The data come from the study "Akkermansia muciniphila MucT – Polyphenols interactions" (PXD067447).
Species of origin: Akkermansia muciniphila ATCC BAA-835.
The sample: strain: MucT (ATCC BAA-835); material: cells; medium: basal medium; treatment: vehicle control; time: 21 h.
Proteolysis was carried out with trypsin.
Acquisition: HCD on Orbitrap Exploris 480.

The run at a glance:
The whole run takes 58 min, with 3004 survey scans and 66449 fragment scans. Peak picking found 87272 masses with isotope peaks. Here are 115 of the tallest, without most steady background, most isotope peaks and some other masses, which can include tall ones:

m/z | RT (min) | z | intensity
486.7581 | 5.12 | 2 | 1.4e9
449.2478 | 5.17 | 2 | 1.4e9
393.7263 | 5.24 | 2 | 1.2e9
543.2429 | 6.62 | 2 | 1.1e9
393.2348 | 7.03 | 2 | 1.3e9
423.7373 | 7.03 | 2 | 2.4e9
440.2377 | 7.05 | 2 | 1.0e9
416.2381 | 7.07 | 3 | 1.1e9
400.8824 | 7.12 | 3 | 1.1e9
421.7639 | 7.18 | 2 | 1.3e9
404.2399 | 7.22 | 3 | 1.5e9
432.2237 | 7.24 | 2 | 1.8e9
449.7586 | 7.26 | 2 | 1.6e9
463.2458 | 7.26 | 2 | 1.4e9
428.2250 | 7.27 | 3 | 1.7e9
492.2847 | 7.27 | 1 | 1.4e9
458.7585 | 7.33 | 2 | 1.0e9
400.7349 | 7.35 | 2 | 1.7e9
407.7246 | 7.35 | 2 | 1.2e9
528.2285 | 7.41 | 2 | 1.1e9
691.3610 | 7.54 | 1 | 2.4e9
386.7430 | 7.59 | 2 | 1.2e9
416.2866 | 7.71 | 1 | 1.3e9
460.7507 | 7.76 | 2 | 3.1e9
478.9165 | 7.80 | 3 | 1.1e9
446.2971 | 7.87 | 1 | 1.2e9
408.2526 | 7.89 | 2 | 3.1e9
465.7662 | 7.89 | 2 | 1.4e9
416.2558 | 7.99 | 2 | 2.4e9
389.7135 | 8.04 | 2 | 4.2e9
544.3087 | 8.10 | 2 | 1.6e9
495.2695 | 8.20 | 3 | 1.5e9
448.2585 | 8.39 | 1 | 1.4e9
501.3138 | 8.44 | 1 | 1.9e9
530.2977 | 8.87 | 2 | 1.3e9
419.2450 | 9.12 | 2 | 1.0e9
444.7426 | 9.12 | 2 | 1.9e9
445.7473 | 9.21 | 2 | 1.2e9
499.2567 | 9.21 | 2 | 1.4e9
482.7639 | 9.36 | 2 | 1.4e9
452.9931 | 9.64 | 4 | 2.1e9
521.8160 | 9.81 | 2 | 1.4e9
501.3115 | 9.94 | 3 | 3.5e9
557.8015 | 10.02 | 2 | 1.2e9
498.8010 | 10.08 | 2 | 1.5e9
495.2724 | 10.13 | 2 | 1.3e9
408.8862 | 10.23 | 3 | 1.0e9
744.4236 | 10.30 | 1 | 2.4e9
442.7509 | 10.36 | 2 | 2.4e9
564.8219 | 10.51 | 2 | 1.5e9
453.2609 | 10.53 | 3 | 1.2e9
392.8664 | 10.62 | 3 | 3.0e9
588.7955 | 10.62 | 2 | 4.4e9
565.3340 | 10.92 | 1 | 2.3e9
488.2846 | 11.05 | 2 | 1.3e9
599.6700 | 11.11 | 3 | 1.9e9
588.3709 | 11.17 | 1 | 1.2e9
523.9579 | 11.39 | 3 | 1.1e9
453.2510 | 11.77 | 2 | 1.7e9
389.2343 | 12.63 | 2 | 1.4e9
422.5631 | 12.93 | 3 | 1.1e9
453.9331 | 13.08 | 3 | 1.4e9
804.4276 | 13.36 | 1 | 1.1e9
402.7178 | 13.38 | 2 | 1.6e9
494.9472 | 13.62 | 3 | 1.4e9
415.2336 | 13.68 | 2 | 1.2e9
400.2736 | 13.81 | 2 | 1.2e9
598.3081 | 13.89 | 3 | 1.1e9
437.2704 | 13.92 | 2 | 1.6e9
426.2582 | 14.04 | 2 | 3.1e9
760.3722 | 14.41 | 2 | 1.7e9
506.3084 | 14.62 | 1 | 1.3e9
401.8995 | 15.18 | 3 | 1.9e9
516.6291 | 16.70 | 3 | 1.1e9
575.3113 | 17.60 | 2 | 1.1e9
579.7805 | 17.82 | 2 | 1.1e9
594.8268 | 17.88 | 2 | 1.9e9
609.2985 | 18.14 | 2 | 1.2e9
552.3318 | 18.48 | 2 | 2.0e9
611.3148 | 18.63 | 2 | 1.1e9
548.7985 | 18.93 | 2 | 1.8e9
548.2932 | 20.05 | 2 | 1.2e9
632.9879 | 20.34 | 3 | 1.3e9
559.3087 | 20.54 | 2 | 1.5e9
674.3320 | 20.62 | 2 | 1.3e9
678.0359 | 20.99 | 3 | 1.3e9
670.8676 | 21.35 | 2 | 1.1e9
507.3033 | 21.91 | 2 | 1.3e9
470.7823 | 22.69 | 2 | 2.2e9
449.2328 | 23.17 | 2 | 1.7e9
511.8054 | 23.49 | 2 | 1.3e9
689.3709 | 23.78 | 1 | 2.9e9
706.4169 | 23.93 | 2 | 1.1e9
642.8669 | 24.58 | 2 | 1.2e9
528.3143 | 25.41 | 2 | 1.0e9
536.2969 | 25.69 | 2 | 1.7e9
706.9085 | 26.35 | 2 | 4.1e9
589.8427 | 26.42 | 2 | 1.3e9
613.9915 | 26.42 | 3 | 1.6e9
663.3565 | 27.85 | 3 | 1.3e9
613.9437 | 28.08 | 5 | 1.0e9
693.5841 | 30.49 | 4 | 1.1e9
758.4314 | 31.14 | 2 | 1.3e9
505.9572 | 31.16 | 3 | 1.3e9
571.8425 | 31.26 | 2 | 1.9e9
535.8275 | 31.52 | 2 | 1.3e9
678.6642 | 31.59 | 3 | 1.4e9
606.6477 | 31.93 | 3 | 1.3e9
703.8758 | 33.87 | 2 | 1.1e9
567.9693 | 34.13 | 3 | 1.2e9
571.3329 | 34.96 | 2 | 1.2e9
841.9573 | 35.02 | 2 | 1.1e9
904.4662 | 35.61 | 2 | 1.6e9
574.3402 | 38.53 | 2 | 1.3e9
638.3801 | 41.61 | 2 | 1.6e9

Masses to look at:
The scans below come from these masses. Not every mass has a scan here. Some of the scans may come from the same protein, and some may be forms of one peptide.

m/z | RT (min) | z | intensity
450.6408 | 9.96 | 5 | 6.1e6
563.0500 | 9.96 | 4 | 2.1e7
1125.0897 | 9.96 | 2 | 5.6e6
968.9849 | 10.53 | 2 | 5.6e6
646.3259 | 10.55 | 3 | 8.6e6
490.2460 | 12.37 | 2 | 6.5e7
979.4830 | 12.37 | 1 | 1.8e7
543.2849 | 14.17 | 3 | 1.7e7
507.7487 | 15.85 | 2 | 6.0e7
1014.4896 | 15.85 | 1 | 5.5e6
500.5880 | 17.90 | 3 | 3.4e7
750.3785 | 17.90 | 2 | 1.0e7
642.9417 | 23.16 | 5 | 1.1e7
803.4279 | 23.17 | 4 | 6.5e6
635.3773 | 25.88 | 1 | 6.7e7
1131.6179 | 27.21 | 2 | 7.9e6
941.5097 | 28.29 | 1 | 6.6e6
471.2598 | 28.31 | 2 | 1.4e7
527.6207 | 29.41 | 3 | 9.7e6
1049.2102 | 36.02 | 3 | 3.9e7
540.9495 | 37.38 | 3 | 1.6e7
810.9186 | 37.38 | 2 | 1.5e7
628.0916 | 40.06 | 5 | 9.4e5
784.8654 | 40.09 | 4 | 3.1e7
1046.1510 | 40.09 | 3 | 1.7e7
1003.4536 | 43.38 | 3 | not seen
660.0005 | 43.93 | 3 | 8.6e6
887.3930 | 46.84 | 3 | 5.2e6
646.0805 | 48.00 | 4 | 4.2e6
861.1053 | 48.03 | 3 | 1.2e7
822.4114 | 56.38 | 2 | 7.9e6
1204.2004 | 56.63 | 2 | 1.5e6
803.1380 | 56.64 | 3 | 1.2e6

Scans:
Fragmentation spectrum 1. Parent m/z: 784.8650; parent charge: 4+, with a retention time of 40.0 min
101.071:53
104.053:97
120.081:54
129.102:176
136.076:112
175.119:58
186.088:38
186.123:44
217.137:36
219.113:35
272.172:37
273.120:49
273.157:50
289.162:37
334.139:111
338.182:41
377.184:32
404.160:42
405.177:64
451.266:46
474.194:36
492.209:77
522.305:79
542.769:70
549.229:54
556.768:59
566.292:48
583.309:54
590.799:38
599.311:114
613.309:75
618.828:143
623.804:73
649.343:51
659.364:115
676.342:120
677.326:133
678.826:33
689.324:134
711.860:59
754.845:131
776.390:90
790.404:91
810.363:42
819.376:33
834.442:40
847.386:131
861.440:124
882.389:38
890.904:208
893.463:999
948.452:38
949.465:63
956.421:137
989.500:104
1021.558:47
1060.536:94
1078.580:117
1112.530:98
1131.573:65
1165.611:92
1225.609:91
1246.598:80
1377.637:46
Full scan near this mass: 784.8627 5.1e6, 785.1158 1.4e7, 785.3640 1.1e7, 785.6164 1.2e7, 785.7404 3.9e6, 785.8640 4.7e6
Ions assigned:
imm Q	101.07
imm M	104.05
imm Y	136.08
y_1+	175.12
int GQ	186.09
int GK	186.12
int SGQ	273.12
y_2+	338.18
int MSGQ	404.16
y_3+	451.27
y_4+	522.31
b_9++	556.77
y_10++	566.29
b_10++	613.31
y_11++	623.80
y_5+	659.36
b_11++	678.83
y_12++	689.32
y_13++	754.85
y_6+	790.40
y_14-NH3++	810.36
b_7+	834.44
y_15++	847.39
y_7+	861.44
y_16-NH3++	882.39
y_16++	890.90
b_8+	949.47
y_17++	956.42
y_8+	989.50
y_9+	1060.54
b_9+	1112.53
y_10+	1131.57
b_10+	1225.61
y_11+	1246.60
y_12+	1377.64
Leading candidate: KYGKELDDYLMSGQMMDAAQAMHALYR [0.99]

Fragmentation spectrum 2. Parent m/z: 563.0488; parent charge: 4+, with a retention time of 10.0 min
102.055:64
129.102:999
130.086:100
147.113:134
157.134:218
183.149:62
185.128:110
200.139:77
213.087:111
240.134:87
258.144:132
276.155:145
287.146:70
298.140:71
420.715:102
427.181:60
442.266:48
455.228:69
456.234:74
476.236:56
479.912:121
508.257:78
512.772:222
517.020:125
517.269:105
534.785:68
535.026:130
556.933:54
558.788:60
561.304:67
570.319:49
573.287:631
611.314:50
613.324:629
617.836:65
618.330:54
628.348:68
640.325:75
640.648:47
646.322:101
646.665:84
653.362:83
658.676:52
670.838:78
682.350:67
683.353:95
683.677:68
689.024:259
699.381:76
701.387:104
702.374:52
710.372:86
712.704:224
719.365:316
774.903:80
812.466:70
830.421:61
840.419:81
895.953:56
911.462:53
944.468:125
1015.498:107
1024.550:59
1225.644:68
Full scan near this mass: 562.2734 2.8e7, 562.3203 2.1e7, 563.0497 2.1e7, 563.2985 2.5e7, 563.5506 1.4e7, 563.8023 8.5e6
Ions assigned:
imm E	102.06
y_1-H2O+	129.10
y_1-NH3+	130.09
y_1+	147.11
a_2+	157.13
b_2+	185.13
int AK	200.14
int PD	213.09
y_2-H2O+	258.14
y_2+	276.16
y_5++	287.15
int PAE	298.14
int PAEE	427.18
b_4+	442.27
int NKPD	455.23
y_4+	476.24
y_13+++	479.91
y_9++	508.26
b_9++	512.77
y_18++++	517.02
y_18++++ 13C	517.27
parent-NH3++++	558.79
b_10++	561.30
b_5+	570.32
y_5+	573.29
y_11++	613.32
b_11++	617.84
y_17+++	646.32
b_12++	653.36
b_18+++	658.68
y_12++	670.84
y_18+++	689.02
y_6+	701.39
b_13++	710.37
y_19+++	712.70
y_13++	719.37
b_14++	774.90
b_7+	812.47
y_7+	830.42
y_16-NH3++	895.95
y_8+	944.47
y_9+	1015.50
b_9+	1024.55
y_11+	1225.64
Leading candidate: LAKEQNKPDPLANEKPAEEK [0.99]

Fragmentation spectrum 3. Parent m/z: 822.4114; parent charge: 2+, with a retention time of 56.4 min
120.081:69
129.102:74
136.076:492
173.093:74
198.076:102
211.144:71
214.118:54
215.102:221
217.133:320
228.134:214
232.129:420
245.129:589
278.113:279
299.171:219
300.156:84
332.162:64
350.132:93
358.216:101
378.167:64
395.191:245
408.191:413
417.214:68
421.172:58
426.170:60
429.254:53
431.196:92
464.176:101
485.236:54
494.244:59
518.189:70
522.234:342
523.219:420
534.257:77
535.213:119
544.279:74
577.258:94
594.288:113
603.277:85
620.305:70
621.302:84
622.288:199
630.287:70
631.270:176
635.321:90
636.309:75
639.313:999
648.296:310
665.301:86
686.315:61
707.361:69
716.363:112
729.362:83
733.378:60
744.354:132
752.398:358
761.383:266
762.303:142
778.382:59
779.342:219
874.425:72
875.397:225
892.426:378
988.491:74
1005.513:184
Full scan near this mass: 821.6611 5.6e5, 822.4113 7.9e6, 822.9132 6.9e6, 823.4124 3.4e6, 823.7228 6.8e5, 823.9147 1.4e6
Ions assigned: nothing assigned
Leading candidate: unidentified

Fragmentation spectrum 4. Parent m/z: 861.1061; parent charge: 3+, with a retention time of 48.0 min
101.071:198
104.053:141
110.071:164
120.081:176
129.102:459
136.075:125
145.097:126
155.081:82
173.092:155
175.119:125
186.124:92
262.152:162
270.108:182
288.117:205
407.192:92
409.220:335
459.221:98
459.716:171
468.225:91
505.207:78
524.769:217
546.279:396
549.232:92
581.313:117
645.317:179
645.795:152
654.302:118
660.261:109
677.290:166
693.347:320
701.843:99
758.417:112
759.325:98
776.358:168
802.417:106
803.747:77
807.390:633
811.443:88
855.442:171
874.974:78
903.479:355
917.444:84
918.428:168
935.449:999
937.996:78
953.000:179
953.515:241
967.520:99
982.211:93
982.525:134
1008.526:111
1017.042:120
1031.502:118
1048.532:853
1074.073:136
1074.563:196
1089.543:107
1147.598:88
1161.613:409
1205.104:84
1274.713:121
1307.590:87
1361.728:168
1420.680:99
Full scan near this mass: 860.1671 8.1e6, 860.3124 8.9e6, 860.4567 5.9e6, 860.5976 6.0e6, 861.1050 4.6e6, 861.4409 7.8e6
Ions assigned:
imm Q	101.07
imm M	104.05
imm H	110.07
imm F	120.08
a_2+	145.10
b_2-H2O+	155.08
b_2+	173.09
y_1+	175.12
int GK	186.12
y_2+	262.15
b_3-H2O+	270.11
b_3+	288.12
y_3+	409.22
y_7-H2O++	459.22
y_7-NH3++	459.72
y_7++	468.23
int DFNQ	505.21
y_8++	524.77
y_4+	546.28
b_5+	549.23
y_9++	581.31
b_12-NH3++	645.80
b_12++	654.30
b_6-NH3+	660.26
b_6+	677.29
y_5+	693.35
b_13-H2O++	701.84
b_7-NH3+	759.33
b_7+	776.36
y_13-NH3++	802.42
y_20+++	803.75
y_6+	807.39
y_14++	874.97
y_15++	903.48
y_7-H2O+	917.44
y_7-NH3+	918.43
y_7+	935.45
y_16++	953.00
y_17-NH3++	1008.53
y_17++	1017.04
y_8-NH3+	1031.50
y_8+	1048.53
y_18++	1074.07
b_10+	1089.54
y_19++	1147.60
y_9+	1161.61
y_20++	1205.10
y_10+	1274.71
b_12+	1307.59
y_11+	1361.73
b_13+	1420.68
Leading candidate: ATDFNQVGKQMSLLLQNFHFSR [0.99]

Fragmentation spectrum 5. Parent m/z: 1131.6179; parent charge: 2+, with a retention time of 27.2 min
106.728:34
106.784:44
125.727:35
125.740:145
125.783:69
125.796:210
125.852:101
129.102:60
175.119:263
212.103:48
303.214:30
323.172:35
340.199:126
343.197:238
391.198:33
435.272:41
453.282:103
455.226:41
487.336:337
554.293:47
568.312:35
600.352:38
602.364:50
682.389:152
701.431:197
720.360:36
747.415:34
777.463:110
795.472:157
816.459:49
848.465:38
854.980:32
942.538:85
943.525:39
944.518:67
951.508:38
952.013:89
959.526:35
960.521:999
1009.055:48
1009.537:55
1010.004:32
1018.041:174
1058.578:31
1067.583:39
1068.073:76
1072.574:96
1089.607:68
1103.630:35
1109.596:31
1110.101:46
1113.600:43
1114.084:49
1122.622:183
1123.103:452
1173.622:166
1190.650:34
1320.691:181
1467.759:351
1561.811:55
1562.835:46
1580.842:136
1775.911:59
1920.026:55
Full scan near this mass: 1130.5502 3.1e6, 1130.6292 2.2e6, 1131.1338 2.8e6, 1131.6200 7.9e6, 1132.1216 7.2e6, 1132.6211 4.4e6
Ions assigned:
y_1+	175.12
int PN	212.10
y_2+	303.21
int PNK	340.20
b_3+	343.20
int PNKI	453.28
int DPNK	455.23
y_4+	487.34
b_5+	554.29
int PNKIF	600.35
y_5+	602.36
b_6+	682.39
y_6+	701.43
int PNKIFF	747.42
b_7-H2O+	777.46
b_7+	795.47
y_7+	816.46
y_14++	854.98
b_8+	942.54
y_8+	944.52
y_16-H2O++	951.51
y_16-NH3++	952.01
y_16++	960.52
y_17++	1018.04
y_9+	1072.57
b_9+	1089.61
parent-NH3++	1123.10
y_10+	1173.62
b_10+	1190.65
y_11+	1320.69
y_12+	1467.76
b_13+	1561.81
y_13-H2O+	1562.84
y_13+	1580.84
b_15+	1775.91
y_16+	1920.03
Leading candidate: KVDPNKIFFTQQDVDALKR [0.99]

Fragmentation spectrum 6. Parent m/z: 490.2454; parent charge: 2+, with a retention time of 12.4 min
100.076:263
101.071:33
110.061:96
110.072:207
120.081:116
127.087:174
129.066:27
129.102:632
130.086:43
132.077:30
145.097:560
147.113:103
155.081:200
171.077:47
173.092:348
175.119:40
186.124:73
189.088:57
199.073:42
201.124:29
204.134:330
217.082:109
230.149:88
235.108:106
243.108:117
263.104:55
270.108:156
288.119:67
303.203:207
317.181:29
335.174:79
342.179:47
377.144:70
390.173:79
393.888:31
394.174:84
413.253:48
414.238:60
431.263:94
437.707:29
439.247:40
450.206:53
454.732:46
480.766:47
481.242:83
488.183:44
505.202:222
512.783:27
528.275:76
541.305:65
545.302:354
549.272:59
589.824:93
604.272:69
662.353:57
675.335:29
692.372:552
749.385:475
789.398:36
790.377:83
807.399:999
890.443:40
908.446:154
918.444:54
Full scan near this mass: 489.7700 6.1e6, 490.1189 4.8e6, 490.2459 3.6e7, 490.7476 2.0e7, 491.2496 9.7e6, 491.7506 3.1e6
Ions assigned:
imm Q	101.07
imm F	120.08
y_1-H2O+	129.10
y_1-NH3+	130.09
a_2+	145.10
y_1+	147.11
b_2-H2O+	155.08
b_2+	173.09
y_2-H2O+	186.12
int TD-CO	189.09
int TD-H2O	199.07
y_2+	204.13
int TD	217.08
int DF-CO	235.11
int NQ	243.11
int DF	263.10
b_3-H2O+	270.11
b_3+	288.12
y_3+	303.20
int NQV	342.18
int DFN	377.14
y_4-H2O+	413.25
y_4-NH3+	414.24
y_4+	431.26
y_8++	454.73
parent-H2O++	481.24
int DFNQ	505.20
y_5-NH3+	528.28
y_5+	545.30
y_6+	692.37
y_7-NH3+	790.38
y_7+	807.40
y_8-H2O+	890.44
y_8+	908.45
Leading candidate: ATDFNQVGK [0.99]

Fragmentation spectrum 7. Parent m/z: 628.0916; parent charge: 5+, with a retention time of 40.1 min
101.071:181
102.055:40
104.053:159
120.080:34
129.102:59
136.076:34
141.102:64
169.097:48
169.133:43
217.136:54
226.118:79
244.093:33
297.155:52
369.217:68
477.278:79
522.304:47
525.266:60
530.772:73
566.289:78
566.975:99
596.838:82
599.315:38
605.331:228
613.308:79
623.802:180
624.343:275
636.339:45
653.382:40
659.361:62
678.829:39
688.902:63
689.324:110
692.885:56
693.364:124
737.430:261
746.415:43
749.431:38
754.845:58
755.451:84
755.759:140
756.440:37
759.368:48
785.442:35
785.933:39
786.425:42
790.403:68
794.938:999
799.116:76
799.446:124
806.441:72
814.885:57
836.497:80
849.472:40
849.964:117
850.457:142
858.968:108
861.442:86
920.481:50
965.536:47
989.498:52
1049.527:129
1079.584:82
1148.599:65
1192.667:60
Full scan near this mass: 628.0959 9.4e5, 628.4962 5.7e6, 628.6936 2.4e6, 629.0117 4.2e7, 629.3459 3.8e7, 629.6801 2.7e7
The same neutral mass as scan 1, in a different charge state and at about the same time. Recurring here: scan 1's y_5+, y_6+, y_7+, y_8+, y_10++, y_11++, y_12++ and y_13++.
Ions assigned:
imm Q	101.07
imm E	102.06
imm M	104.05
imm Y	136.08
b_4+	477.28
y_4+	522.30
y_9++	530.77
y_10++	566.29
b_10++	613.31
y_11++	623.80
y_5+	659.36
b_11++	678.83
y_12++	689.32
y_13++	754.85
y_6+	790.40
b_14++	814.89
y_7+	861.44
y_8+	989.50
Leading candidate: KYGKELDDYLMSGQMMDAAQAMHALYR [0.99]
Apparently also in the isolation window: APQPDAIINEVIFSSRK, charge 3, m/z 629.01; its peaks: b_2+ 169.10, b_3+ 297.16, y_5+ 624.34, y_6+ 737.43, b_8+ 806.44, y_7+ 836.50, b_9+ 920.48, y_8+ 965.54, b_10+ 1049.53, y_9+ 1079.58, b_11+ 1148.60, y_10+ 1192.67

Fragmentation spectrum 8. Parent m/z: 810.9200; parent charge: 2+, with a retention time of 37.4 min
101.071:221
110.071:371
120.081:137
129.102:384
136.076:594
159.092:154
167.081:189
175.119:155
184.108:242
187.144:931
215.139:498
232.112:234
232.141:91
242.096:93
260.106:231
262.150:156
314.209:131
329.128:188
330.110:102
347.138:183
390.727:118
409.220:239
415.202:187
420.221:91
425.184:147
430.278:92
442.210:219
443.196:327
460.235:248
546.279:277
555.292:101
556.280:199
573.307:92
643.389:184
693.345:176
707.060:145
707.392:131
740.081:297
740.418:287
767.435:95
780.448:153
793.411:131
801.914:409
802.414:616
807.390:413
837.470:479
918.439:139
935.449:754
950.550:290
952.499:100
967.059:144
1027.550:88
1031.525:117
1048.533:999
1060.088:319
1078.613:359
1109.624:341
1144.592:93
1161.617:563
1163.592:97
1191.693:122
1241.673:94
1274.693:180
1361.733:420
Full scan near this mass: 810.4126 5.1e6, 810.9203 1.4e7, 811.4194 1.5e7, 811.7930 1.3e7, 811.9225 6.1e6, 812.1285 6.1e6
Compared with scan 4, this peptide measures about 960.47 Da lighter. Shared peaks include that scan's y_4+, y_5+, y_6+, y_7+, y_8+, y_9+, y_10+ and y_11+.
Ions assigned:
a_1+	101.07
imm H	110.07
imm F	120.08
y_1+	175.12
a_2+	232.11
b_2-H2O+	242.10
b_2+	260.11
y_2+	262.15
int SLL	314.21
b_3-H2O+	329.13
b_3-NH3+	330.11
b_3+	347.14
y_3+	409.22
b_4-H2O+	442.21
b_4-NH3+	443.20
y_4+	546.28
b_5-H2O+	555.29
b_5-NH3+	556.28
b_5+	573.31
y_5+	693.35
parent-H2O++	801.91
parent-NH3++	802.41
y_6+	807.39
y_7+	935.45
y_8+	1048.53
y_9-NH3+	1144.59
y_9+	1161.62
y_10+	1274.69
y_11+	1361.73
Leading candidate: QMSLLLQNFHFSR [0.99]

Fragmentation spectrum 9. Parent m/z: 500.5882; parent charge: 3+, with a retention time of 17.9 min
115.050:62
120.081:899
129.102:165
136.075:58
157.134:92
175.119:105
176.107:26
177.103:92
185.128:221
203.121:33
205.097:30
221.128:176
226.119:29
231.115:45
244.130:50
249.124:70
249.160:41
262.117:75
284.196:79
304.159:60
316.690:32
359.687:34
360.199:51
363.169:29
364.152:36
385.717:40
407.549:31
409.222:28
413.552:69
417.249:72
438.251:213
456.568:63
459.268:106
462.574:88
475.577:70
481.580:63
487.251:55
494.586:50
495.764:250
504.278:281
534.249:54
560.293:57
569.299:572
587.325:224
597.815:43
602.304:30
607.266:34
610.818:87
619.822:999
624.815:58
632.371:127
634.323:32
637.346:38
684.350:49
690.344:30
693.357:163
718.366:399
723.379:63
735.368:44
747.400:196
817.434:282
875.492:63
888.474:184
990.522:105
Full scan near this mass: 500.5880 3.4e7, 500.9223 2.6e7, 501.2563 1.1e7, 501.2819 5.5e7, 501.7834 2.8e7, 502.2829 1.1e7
Ions assigned:
b_2+	115.05
imm F	120.08
y_1+	175.12
int GF-CO	177.10
int GF	205.10
int FT-CO	221.13
int FT-H2O	231.12
y_4-NH3++	244.13
int FT	249.12
b_3+	262.12
y_2+	304.16
y_5++	316.69
b_4+	363.17
int TFD	364.15
y_10+++	413.55
y_3+	417.25
y_7++	438.25
y_11+++	462.57
y_12+++	481.58
y_4-NH3+	487.25
parent-H2O+++	494.59
y_8++	495.76
y_4+	504.28
y_9-H2O++	560.29
y_9++	569.30
y_10-H2O++	610.82
y_10++	619.82
y_5+	632.37
y_11-H2O++	684.35
y_11++	693.36
y_6+	747.40
y_7+	875.49
y_8+	990.52
Leading candidate: GGFTFDKDKSIER [0.99]
Apparently also in the isolation window: IAVMQVQGR, charge 2, m/z 501.28; its peaks: b_2+ 185.13, b_3+ 284.20, y_3+ 360.20, y_4+ 459.27, y_5+ 587.33, y_6+ 718.37, y_7+ 817.43, y_8+ 888.47

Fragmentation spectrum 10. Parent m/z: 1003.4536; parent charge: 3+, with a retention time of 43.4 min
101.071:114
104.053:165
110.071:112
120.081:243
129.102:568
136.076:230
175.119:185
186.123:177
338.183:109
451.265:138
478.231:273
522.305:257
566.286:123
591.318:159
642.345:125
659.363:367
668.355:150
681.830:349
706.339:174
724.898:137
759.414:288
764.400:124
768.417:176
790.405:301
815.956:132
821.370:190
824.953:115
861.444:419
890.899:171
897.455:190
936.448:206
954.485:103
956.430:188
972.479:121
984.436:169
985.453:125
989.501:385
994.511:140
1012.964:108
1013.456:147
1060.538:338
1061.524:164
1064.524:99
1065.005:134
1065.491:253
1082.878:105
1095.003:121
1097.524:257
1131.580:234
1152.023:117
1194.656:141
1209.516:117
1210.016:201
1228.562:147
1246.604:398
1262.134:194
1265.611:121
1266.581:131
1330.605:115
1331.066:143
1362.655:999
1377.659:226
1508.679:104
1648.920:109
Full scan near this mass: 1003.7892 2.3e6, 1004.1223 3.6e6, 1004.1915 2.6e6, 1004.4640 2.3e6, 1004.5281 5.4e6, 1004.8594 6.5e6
Relative to scan 7, the neutral mass is about 128.08 Da lighter. Recurring here: scan 7's y_4+, y_5+, y_6+, y_7+, y_8+ and y_10++.
Ions assigned:
imm Q	101.07
imm M	104.05
imm H	110.07
imm Y	136.08
y_1+	175.12
int GK	186.12
y_2+	338.18
y_3+	451.27
b_4+	478.23
y_4+	522.31
y_10++	566.29
b_5+	591.32
y_5-NH3+	642.35
y_5+	659.36
b_6+	706.34
y_6+	790.41
b_7+	821.37
y_7+	861.44
y_16++	890.90
y_17++	956.43
y_8-NH3+	972.48
b_8+	984.44
y_8+	989.50
y_18++	1012.96
y_9+	1060.54
b_9+	1097.52
y_10+	1131.58
y_20++	1152.02
y_21++	1209.52
y_21++ 13C	1210.02
b_10+	1228.56
y_11+	1246.60
y_23++	1330.61
y_12+	1377.66
y_13+	1508.68
Leading candidate: YGKELDDYLMSGQMMDAAQAMHALYR [0.99]
Apparently also in the isolation window: AAGKFQKNLETFLSLPSLEGDAFEQAAK, charge 3, m/z 1004.18; its peaks: y_7+ 764.40, y_9+ 936.45, y_10+ 1065.49, y_12+ 1265.61, y_13+ 1362.66, b_15+ 1648.92

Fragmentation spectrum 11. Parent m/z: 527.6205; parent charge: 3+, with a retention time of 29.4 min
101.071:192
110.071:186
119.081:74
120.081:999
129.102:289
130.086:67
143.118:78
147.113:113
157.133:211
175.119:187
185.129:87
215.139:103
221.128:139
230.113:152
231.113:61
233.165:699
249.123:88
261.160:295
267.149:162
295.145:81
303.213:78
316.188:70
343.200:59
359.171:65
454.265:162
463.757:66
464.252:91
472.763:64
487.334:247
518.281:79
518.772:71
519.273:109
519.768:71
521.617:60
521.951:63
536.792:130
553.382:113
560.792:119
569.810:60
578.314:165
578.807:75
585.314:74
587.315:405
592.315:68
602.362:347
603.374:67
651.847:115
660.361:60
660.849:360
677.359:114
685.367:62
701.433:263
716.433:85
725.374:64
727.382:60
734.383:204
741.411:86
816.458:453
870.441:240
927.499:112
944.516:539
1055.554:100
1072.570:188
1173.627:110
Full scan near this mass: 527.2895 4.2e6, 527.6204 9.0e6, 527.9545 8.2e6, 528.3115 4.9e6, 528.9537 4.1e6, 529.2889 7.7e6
Compared with scan 5, the neutral mass is about 681.38 Da lighter. Recurring here: scan 5's y_2+, y_4+, y_5+, y_6+, y_7+, y_8+, y_9+ and y_10+. Moved by the same mass: that scan's b_8+ to 261.16 (b_2+ here).
Ions assigned:
imm Q	101.07
imm F	120.08
int AL-CO	157.13
y_1+	175.12
int AL	185.13
int FT-CO	221.13
int TQ	230.11
int FT-H2O	231.11
a_2+	233.17
int FT	249.12
b_2+	261.16
int FF-CO	267.15
int FF	295.15
y_2+	303.21
y_8-H2O++	463.76
y_8-NH3++	464.25
y_8++	472.76
y_4+	487.33
parent-H2O+++	521.62
parent-H2O+++ 13C	521.95
y_9++	536.79
y_10-H2O++	578.31
y_10-NH3++	578.81
y_10++	587.32
y_5+	602.36
y_11-H2O++	651.85
y_11++	660.85
y_6+	701.43
y_12-H2O++	725.37
y_12++	734.38
y_7+	816.46
y_8-NH3+	927.50
y_8+	944.52
y_9-NH3+	1055.55
y_9+	1072.57
y_10+	1173.63
Leading candidate: IFFTQQDVDALKR [0.99]

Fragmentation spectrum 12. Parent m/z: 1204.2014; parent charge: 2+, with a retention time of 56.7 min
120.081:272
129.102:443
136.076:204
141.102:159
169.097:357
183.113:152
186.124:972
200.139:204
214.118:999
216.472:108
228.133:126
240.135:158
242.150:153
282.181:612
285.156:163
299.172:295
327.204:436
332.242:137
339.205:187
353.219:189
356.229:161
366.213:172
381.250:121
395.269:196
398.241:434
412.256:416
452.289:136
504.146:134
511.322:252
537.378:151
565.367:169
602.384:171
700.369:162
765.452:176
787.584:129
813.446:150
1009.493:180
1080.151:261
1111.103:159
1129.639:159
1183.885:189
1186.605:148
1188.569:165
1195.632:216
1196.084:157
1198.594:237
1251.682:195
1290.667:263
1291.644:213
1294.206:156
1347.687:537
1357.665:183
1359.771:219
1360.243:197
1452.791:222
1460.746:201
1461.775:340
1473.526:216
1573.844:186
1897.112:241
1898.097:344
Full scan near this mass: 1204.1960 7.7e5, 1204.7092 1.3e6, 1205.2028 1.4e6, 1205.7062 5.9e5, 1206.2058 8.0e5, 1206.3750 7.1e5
Ions assigned:
imm Y	136.08
b_4+	327.20
b_5+	398.24
b_6+	511.32
y_7+	700.37
y_8+	813.45
y_12+	1290.67
y_13+	1347.69
y_14+	1460.75
y_15+	1573.84
Leading candidate: VAVGALPLILLGGAWYLAGPQTAR [0.90]

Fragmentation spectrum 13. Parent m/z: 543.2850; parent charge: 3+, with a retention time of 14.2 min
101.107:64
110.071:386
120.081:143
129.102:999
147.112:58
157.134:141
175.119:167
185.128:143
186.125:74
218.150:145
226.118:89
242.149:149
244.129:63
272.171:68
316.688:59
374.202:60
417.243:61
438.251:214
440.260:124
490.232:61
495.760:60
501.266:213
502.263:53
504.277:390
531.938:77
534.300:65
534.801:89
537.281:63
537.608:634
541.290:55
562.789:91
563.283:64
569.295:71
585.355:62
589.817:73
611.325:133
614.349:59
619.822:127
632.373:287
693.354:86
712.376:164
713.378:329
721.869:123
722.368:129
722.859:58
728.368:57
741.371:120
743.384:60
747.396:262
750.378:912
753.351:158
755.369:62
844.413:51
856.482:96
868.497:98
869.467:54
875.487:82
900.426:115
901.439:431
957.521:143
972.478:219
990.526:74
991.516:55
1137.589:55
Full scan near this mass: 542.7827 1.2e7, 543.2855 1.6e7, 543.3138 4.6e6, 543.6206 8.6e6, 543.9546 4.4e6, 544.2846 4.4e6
Against scan 9, the neutral mass is about 128.09 Da heavier. The peaks in common include that scan's y_6+, y_7+, y_7++, y_8+, y_8++, y_9++, y_10++ and y_11++.
Ions assigned:
a_1+	101.11
imm F	120.08
y_1+	175.12
b_2+	186.13
b_3-NH3+	226.12
y_4-NH3++	244.13
y_5++	316.69
y_6++	374.20
y_3+	417.24
y_7++	438.25
b_9-NH3++	490.23
y_8++	495.76
y_4+	504.28
parent-H2O+++	537.28
parent-NH3+++	537.61
b_10++	562.79
y_9++	569.30
y_10++	619.82
y_5+	632.37
y_11++	693.35
y_12++	721.87
y_12++ 13C	722.37
y_13-H2O++	741.37
y_6+	747.40
y_13++	750.38
b_7+	753.35
y_7+	875.49
y_8+	990.53
y_9+	1137.59
Leading candidate: KGGFTFDKDKSIER [0.99]
Apparently also in the isolation window: KTLEIPADAK, charge 2, m/z 543.31; its peaks: y_1+ 147.11, y_2+ 218.15, y_5+ 501.27, b_5+ 585.36, y_6+ 614.35, y_8+ 856.48, y_9+ 957.52

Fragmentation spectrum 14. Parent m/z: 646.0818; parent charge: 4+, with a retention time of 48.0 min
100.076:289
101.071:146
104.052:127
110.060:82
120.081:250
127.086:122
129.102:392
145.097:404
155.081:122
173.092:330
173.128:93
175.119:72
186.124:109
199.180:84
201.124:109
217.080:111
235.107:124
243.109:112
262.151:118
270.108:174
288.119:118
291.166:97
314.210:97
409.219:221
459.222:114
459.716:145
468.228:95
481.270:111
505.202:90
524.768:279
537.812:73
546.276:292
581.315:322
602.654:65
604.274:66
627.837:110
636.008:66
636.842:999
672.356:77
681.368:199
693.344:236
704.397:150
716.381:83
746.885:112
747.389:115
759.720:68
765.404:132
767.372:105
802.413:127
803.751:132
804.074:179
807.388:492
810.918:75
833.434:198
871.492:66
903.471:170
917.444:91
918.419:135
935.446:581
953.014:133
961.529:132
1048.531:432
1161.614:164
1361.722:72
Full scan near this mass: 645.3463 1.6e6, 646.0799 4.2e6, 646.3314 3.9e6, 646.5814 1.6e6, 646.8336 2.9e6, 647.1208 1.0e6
The same neutral mass as scan 4, at another charge and at about the same time. Shared peaks include scan 4's y_8+, y_8++, y_9+, y_9++, y_11+, y_15++, y_16++ and y_20+++.
Ions assigned:
imm Q	101.07
imm M	104.05
imm F	120.08
a_2+	145.10
b_2-H2O+	155.08
b_2+	173.09
int SL-CO	173.13
y_1+	175.12
int GK	186.12
int SL	201.12
int TD	217.08
int FS	235.11
int NQ	243.11
y_2+	262.15
b_3-H2O+	270.11
b_3+	288.12
y_3+	409.22
y_7-H2O++	459.22
y_7-NH3++	459.72
y_7++	468.23
int DFNQ	505.20
y_8++	524.77
y_4+	546.28
y_9++	581.32
y_15+++	602.65
y_11-H2O++	672.36
y_11++	681.37
y_5+	693.34
y_18+++	716.38
y_12++	746.89
y_12++ 13C	747.39
y_19+++	765.40
y_13-NH3++	802.41
y_20+++	803.75
y_6+	807.39
y_13++	810.92
y_15++	903.47
y_7-H2O+	917.44
y_7-NH3+	918.42
y_7+	935.45
y_16++	953.01
y_8+	1048.53
y_9+	1161.61
y_11+	1361.72
Leading candidate: ATDFNQVGKQMSLLLQNFHFSR [0.99]

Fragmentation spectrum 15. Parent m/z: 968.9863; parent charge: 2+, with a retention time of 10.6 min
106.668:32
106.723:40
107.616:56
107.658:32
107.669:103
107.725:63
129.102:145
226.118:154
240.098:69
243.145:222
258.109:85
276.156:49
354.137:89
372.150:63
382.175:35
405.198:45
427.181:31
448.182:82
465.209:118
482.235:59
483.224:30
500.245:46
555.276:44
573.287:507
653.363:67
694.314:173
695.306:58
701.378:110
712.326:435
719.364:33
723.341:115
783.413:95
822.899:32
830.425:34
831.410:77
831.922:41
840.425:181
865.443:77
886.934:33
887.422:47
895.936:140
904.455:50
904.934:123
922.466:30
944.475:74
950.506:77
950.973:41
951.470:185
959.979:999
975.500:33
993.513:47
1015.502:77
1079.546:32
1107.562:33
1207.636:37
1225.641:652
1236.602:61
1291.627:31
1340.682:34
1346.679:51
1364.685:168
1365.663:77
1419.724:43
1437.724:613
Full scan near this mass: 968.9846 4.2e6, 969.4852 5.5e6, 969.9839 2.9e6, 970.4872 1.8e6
Compared with scan 2, this peptide measures about 312.21 Da lighter. Recurring here: that scan's y_2+, y_5+, y_6+, y_7+, y_8+, y_9+, y_11+ and y_13++. Moved by the same mass: that scan's b_5+ to 258.11 (b_2+ here), b_7+ to 500.25 (b_4+ here), b_9+ to 712.33 (b_6+ here).
Ions assigned:
y_1-H2O+	129.10
b_2-H2O+	240.10
int NK	243.15
b_2+	258.11
y_2+	276.16
b_3-H2O+	354.14
b_3+	372.15
y_3+	405.20
int PAEE	427.18
b_4-H2O+	482.24
b_4-NH3+	483.22
b_4+	500.25
y_5-H2O+	555.28
y_5+	573.29
int PLANEK	653.36
b_6-H2O+	694.31
b_6-NH3+	695.31
y_6+	701.38
b_6+	712.33
y_13++	719.36
y_14++	783.41
b_15-NH3++	822.90
y_7+	830.43
b_15++	831.41
y_15-NH3++	831.92
y_15++	840.43
b_16-H2O++	886.93
b_16-NH3++	887.42
b_16++	895.94
y_16++	904.46
b_8+	922.47
y_8+	944.48
parent-H2O++	959.98
b_9-H2O+	975.50
b_9+	993.51
y_9+	1015.50
a_10+	1079.55
b_10+	1107.56
y_11-H2O+	1207.64
y_11+	1225.64
b_11+	1236.60
y_12+	1340.68
b_12-H2O+	1346.68
b_12+	1364.69
y_13-H2O+	1419.72
y_13+	1437.72
Leading candidate: EQNKPDPLANEKPAEEK [0.99]

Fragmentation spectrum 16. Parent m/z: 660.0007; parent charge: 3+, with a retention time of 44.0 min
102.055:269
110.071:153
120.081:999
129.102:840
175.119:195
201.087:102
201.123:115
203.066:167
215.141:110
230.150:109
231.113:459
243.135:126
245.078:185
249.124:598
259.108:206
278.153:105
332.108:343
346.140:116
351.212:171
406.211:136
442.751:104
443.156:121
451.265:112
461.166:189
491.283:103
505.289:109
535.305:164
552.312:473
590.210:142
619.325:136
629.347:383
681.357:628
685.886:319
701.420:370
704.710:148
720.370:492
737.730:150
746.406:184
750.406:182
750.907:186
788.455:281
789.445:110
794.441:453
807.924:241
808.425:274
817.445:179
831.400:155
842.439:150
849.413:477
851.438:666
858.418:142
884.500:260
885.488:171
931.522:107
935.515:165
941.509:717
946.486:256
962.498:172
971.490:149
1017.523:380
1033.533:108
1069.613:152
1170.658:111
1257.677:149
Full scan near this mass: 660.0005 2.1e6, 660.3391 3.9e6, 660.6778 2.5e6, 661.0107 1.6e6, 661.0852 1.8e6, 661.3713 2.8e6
Ions assigned:
a_1+	102.06
imm F	120.08
y_1+	175.12
int LS	201.12
int SD	203.07
int EL-CO	215.14
int TK	230.15
int EL	243.14
int DE	245.08
a_2+	249.12
b_2-H2O+	259.11
int SDE	332.11
b_3-H2O+	346.14
y_3+	451.27
b_4-H2O+	461.17
y_8++	535.31
y_4+	552.31
b_5-H2O+	590.21
y_10++	629.35
y_5+	681.36
y_11++	685.89
y_12++	750.41
y_12++ 13C	750.91
y_6+	794.44
y_13++	807.92
y_13++ 13C	808.43
y_14-H2O++	842.44
y_14++	851.44
y_7+	941.51
y_8+	1069.61
y_9+	1170.66
y_10+	1257.68
Leading candidate: EFSDELSTKFLETYLR [0.99]
Apparently also in the isolation window: FKLDEIAEALETNVQMK, charge 3, m/z 660.34; its peaks: y_2+ 278.15, y_3+ 406.21, y_5+ 619.33, y_6+ 720.37, b_6+ 746.41, b_7+ 817.45, y_7+ 849.41, b_8+ 946.49, y_8+ 962.50, b_9+ 1017.52, y_9+ 1033.53

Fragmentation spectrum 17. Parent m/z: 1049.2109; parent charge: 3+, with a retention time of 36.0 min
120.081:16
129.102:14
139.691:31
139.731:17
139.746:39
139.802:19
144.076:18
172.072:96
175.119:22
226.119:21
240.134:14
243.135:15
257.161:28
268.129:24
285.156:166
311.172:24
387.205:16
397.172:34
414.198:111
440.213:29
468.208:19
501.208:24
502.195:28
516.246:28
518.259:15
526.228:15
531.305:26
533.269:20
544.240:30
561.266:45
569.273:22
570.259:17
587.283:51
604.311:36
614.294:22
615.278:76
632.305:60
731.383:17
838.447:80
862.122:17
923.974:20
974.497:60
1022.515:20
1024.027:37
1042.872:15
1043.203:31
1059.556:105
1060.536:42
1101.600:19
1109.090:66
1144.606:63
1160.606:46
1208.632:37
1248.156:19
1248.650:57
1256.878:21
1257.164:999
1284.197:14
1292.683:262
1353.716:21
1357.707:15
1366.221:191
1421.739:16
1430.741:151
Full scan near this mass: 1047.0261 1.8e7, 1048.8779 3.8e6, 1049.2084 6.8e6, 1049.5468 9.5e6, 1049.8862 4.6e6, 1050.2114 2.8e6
Ions assigned: nothing assigned
Leading candidate: unassigned

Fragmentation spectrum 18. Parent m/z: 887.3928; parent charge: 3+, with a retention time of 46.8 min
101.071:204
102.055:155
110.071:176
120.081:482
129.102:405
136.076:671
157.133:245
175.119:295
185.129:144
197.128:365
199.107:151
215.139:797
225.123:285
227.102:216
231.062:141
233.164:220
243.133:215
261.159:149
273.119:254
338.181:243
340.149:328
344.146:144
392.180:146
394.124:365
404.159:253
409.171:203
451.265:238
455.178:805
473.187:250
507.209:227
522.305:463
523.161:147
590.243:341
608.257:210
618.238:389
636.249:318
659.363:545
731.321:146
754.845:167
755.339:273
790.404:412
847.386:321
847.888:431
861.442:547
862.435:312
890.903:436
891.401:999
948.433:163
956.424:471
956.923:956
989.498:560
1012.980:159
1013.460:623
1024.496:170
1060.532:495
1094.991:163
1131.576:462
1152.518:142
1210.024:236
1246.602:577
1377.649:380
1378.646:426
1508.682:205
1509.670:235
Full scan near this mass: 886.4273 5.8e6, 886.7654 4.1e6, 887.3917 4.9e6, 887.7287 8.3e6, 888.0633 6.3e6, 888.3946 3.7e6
Relative to scan 10, this peptide measures about 348.18 Da lighter. Shared peaks include that scan's y_8+, y_9+, y_10+, y_11+, y_12+, y_13+, y_16++ and y_17++. Moved by the same mass: that scan's b_5+ to 243.13 (b_2+ here), b_7+ to 473.19 (b_4+ here), b_8+ to 636.25 (b_5+ here).
Ions assigned:
imm Q	101.07
a_1+	102.06
imm H	110.07
imm Y	136.08
int AL-CO	157.13
y_1+	175.12
int AL	185.13
a_2+	215.14
b_2-H2O+	225.12
int DD	231.06
b_2+	243.13
int SGQ	273.12
y_2+	338.18
b_3-H2O+	340.15
int LDD	344.15
int DYL	392.18
int DDY	394.12
int MSGQ	404.16
y_3+	451.27
b_4-H2O+	455.18
b_4+	473.19
int LDDY	507.21
y_4+	522.31
a_5+	608.26
b_5-H2O+	618.24
b_5+	636.25
y_5+	659.36
b_6-H2O+	731.32
y_13++	754.85
y_6+	790.40
y_15++	847.39
y_15++ 13C	847.89
y_7+	861.44
y_16++	890.90
y_17++	956.42
y_17++ 13C	956.92
y_8+	989.50
y_9+	1060.53
y_10+	1131.58
y_11+	1246.60
y_12+	1377.65
y_12+ 13C	1378.65
y_13+	1508.68
Leading candidate: ELDDYLMSGQMMDAAQAMHALYR [0.99]

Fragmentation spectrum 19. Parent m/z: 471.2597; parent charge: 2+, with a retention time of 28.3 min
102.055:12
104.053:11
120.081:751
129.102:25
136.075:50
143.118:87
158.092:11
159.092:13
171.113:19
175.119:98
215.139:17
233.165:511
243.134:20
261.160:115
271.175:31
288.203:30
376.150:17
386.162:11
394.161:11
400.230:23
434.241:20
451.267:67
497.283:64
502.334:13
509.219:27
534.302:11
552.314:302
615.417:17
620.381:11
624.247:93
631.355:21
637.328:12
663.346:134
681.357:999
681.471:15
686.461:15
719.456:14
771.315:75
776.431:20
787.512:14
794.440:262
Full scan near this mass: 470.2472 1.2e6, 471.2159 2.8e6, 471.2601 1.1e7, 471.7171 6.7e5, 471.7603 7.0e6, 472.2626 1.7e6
Relative to scan 16, this peptide measures about 1036.48 Da lighter. Shared peaks include that scan's y_1+, y_3+, y_4+, y_5+ and y_6+.
Ions assigned:
imm E	102.06
imm F	120.08
imm Y	136.08
y_1-NH3+	158.09
y_1+	175.12
int LE-CO	215.14
a_2+	233.17
int LE	243.13
b_2+	261.16
y_2-NH3+	271.18
y_2+	288.20
int ETY-H2O	376.15
int ETY	394.16
y_3-NH3+	434.24
y_3+	451.27
y_4-H2O+	534.30
y_4+	552.31
y_5-H2O+	663.35
y_5+	681.36
y_6-H2O+	776.43
y_6+	794.44
Leading candidate: FLETYLR [0.99]

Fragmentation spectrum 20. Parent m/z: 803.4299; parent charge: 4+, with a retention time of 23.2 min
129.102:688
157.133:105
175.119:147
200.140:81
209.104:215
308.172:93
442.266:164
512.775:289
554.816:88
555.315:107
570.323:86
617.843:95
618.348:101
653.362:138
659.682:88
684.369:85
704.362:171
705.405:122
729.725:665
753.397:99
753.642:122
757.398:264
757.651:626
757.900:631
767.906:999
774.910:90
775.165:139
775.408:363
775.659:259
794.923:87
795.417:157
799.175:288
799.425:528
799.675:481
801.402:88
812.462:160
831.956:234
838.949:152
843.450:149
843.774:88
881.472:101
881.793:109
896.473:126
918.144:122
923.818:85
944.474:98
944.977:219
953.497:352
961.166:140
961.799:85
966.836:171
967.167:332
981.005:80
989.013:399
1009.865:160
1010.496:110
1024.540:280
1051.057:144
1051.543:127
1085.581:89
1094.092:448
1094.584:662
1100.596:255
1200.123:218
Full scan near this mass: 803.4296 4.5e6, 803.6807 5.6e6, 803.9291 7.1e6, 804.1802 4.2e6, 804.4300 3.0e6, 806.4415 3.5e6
Relative to scan 2, the neutral mass is about 961.52 Da heavier. Shared peaks include that scan's b_4+, b_5+, b_7+, b_9+, b_9++, b_11++, b_12++ and b_14++. Moved by the same mass, divided by the ion's charge: that scan's y_5++ to 767.91 (y_12++ here), y_9++ to 989.01 (y_16++ here), y_11++ to 1094.09 (y_18++ here), y_13++ to 1200.12 (y_20++ here), y_17+++ to 966.84 (y_24+++ here).
Ions assigned:
a_2+	157.13
y_1+	175.12
int AK	200.14
b_4+	442.27
b_9++	512.78
y_8++	554.82
y_8++ 13C	555.32
b_5+	570.32
b_11++	617.84
b_11++ 13C	618.35
b_12++	653.36
y_16+++	659.68
b_6+	684.37
y_18+++	729.73
y_25++++	757.40
y_25++++ 13C	757.65
y_25++++ 13C2	757.90
y_12++	767.91
b_14++	774.91
parent-NH3++++	799.18
parent-NH3++++ 13C	799.43
parent-NH3++++ 13C2	799.68
b_7+	812.46
y_13++	831.96
b_15++	838.95
y_14++	896.47
y_23+++	923.82
y_15-NH3++	944.98
y_15++	953.50
y_24+++	966.84
y_24+++ 13C	967.17
y_16++	989.01
b_9+	1024.54
y_18-NH3++	1085.58
y_18++	1094.09
y_18++ 13C	1094.58
y_20++	1200.12
Leading candidate: LAKEQNKPDPLANEKPAEEKLLMRYER [0.99]

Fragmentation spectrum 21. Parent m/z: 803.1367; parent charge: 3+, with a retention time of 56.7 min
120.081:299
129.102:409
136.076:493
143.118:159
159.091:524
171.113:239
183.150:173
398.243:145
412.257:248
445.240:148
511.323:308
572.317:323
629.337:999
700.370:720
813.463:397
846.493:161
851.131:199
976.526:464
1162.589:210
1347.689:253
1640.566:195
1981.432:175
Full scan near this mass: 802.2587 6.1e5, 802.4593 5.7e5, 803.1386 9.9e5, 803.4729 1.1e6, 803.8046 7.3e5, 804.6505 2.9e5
The same neutral mass as scan 12, at another charge and at about the same time. Shared peaks include that scan's b_5+, b_6+, y_7+, y_8+ and y_13+.
Ions assigned:
imm Y	136.08
a_2+	143.12
imm W	159.09
b_2+	171.11
b_5+	398.24
b_6+	511.32
y_5+	572.32
y_6+	629.34
y_7+	700.37
y_8+	813.46
y_9+	976.53
y_10+	1162.59
y_13+	1347.69
Leading candidate: VAVGALPLILLGGAWYLAGPQTAR [0.90]

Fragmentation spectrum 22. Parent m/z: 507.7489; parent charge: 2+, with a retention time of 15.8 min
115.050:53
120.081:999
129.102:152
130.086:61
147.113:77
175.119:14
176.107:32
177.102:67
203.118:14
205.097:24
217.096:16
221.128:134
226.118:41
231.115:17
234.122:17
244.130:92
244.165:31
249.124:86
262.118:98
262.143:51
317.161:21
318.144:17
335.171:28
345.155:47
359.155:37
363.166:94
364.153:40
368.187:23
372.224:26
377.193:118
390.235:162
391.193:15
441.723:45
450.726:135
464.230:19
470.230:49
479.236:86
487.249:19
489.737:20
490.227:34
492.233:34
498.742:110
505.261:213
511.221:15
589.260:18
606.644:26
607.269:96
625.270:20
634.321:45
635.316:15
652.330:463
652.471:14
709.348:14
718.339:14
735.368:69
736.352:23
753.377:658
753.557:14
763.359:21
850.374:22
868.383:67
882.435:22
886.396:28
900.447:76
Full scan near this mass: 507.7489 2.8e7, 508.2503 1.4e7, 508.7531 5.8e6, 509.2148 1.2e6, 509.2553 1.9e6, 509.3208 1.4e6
Compared with scan 9, this peptide measures about 485.26 Da lighter. The peaks in common include scan 9's b_2+, b_3+ and b_4+. Moved by the same mass, divided by the ion's charge: scan 9's y_5+ to 147.11 (y_1+ here), y_7+ to 390.24 (y_3+ here), y_8+ to 505.26 (y_4+ here), y_10++ to 377.19 (y_6++ here), y_11++ to 450.73 (y_7++ here).
Ions assigned:
b_2+	115.05
imm F	120.08
y_1-H2O+	129.10
y_1-NH3+	130.09
y_1+	147.11
int GF-CO	177.10
int GF	205.10
int FT-CO	221.13
int FT-H2O	231.12
a_3+	234.12
y_2-H2O+	244.13
int FT	249.12
b_3+	262.12
a_4+	335.17
b_4-H2O+	345.16
int DKD	359.16
b_4+	363.17
int TFD	364.15
y_6-H2O++	368.19
y_3-H2O+	372.22
y_6++	377.19
y_3+	390.24
y_7-H2O++	441.72
y_7++	450.73
y_8-H2O++	470.23
y_8++	479.24
y_4-H2O+	487.25
parent-H2O++	498.74
y_4+	505.26
int FTFD	511.22
y_5-H2O+	634.32
y_5+	652.33
y_6-H2O+	735.37
y_6-NH3+	736.35
y_6+	753.38
b_8-H2O+	850.37
b_8+	868.38
y_7-H2O+	882.44
y_7+	900.45
Leading candidate: GGFTFDKDK [0.99]

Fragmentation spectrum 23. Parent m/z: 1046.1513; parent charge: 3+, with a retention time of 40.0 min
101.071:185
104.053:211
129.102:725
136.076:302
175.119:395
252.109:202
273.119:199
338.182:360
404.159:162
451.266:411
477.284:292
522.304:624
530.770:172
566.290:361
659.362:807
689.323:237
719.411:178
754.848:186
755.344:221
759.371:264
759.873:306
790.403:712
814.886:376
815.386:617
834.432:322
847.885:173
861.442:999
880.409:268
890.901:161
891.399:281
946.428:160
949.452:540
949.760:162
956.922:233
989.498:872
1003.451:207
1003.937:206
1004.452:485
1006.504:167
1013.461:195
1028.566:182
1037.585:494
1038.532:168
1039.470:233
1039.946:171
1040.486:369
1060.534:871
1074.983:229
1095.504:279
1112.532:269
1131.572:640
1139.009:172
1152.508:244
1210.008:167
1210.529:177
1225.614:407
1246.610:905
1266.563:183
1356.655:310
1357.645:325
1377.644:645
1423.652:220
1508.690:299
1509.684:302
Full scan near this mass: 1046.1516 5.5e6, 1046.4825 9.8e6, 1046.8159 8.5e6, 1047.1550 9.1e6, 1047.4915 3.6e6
The same neutral mass as scan 1, in a different charge state and at about the same time. The peaks in common include scan 1's y_9+, y_10+, y_10++, y_11+, y_12+, y_12++, y_13++ and y_16++.
Ions assigned:
imm Q	101.07
imm M	104.05
imm Y	136.08
y_1+	175.12
int SGQ	273.12
y_2+	338.18
int MSGQ	404.16
y_3+	451.27
b_4+	477.28
y_4+	522.30
y_9++	530.77
y_10++	566.29
y_5+	659.36
y_12++	689.32
b_6+	719.41
y_13++	754.85
y_13++ 13C	755.34
y_6+	790.40
b_14++	814.89
b_14++ 13C	815.39
b_7+	834.43
y_7+	861.44
b_15++	880.41
y_16++	890.90
y_16++ 13C	891.40
b_8+	949.45
y_8+	989.50
b_17++	1003.45
y_18-NH3++	1004.45
parent-NH3+++	1040.49
y_9+	1060.53
b_9-NH3+	1095.50
b_9+	1112.53
y_10+	1131.57
b_10+	1225.61
y_11+	1246.61
b_11+	1356.66
y_12+	1377.64
y_13+	1508.69
y_13+ 13C	1509.68
Leading candidate: KYGKELDDYLMSGQMMDAAQAMHALYR [0.99]

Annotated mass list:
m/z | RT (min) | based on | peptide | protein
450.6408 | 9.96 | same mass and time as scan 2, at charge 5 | LAKEQNKPDPLANEKPAEEK | Carboxyl-terminal protease (B2UM07)
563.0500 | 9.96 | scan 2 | LAKEQNKPDPLANEKPAEEK | Carboxyl-terminal protease (B2UM07)
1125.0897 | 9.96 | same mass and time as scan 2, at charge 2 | LAKEQNKPDPLANEKPAEEK | Carboxyl-terminal protease (B2UM07)
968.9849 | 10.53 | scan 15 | EQNKPDPLANEKPAEEK | Carboxyl-terminal protease (B2UM07)
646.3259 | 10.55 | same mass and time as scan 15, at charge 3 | EQNKPDPLANEKPAEEK | Carboxyl-terminal protease (B2UM07)
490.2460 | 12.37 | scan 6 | ATDFNQVGK | Carboxyl-terminal protease (B2UM07)
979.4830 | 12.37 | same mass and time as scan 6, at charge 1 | ATDFNQVGK | Carboxyl-terminal protease (B2UM07)
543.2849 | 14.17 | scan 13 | KGGFTFDKDKSIER | Carboxyl-terminal protease (B2UM07)
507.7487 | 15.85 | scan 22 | GGFTFDKDK | Carboxyl-terminal protease (B2UM07)
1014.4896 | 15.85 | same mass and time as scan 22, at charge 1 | GGFTFDKDK | Carboxyl-terminal protease (B2UM07)
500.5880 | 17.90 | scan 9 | GGFTFDKDKSIER | Carboxyl-terminal protease (B2UM07)
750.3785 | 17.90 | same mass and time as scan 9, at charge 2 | GGFTFDKDKSIER | Carboxyl-terminal protease (B2UM07)
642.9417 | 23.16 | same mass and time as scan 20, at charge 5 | LAKEQNKPDPLANEKPAEEKLLMRYER | Carboxyl-terminal protease (B2UM07)
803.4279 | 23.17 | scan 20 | LAKEQNKPDPLANEKPAEEKLLMRYER | Carboxyl-terminal protease (B2UM07)
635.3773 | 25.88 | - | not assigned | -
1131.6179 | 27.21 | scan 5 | KVDPNKIFFTQQDVDALKR | Carboxyl-terminal protease (B2UM07)
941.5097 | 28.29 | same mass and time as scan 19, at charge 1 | FLETYLR | Carboxyl-terminal protease (B2UM07)
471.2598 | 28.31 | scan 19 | FLETYLR | Carboxyl-terminal protease (B2UM07)
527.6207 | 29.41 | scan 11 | IFFTQQDVDALKR | Carboxyl-terminal protease (B2UM07)
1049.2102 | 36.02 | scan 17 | not assigned | -
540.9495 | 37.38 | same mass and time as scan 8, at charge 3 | QMSLLLQNFHFSR | Carboxyl-terminal protease (B2UM07)
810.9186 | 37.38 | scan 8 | QMSLLLQNFHFSR | Carboxyl-terminal protease (B2UM07)
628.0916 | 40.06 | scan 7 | KYGKELDDYLMSGQMMDAAQAMHALYR | Carboxyl-terminal protease (B2UM07)
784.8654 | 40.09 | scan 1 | KYGKELDDYLMSGQMMDAAQAMHALYR | Carboxyl-terminal protease (B2UM07)
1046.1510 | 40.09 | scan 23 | KYGKELDDYLMSGQMMDAAQAMHALYR | Carboxyl-terminal protease (B2UM07)
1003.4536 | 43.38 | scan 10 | YGKELDDYLMSGQMMDAAQAMHALYR | Carboxyl-terminal protease (B2UM07)
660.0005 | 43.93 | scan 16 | EFSDELSTKFLETYLR | Carboxyl-terminal protease (B2UM07)
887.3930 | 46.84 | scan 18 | ELDDYLMSGQMMDAAQAMHALYR | Carboxyl-terminal protease (B2UM07)
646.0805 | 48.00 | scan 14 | ATDFNQVGKQMSLLLQNFHFSR | Carboxyl-terminal protease (B2UM07)
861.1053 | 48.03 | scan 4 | ATDFNQVGKQMSLLLQNFHFSR | Carboxyl-terminal protease (B2UM07)
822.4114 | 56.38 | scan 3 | not assigned | -
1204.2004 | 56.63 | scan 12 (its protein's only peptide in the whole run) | VAVGALPLILLGGAWYLAGPQTAR | Eight transmembrane protein EpsH (B2UL19) (rests on one peptide)
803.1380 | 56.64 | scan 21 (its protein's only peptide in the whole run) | VAVGALPLILLGGAWYLAGPQTAR | Eight transmembrane protein EpsH (B2UL19) (rests on one peptide)

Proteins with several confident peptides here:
- Scans 1, 2, 4, 5, 6, 7, 8, 9, 10, 11, 13, 14, 15, 16, 18, 19, 20, 22 and 23: 16 peptides of Carboxyl-terminal protease (Amuc_1631, B2UM07). These scans cover residues 38-59, 61-122, 138-151 and 191-217 of its 748 residues.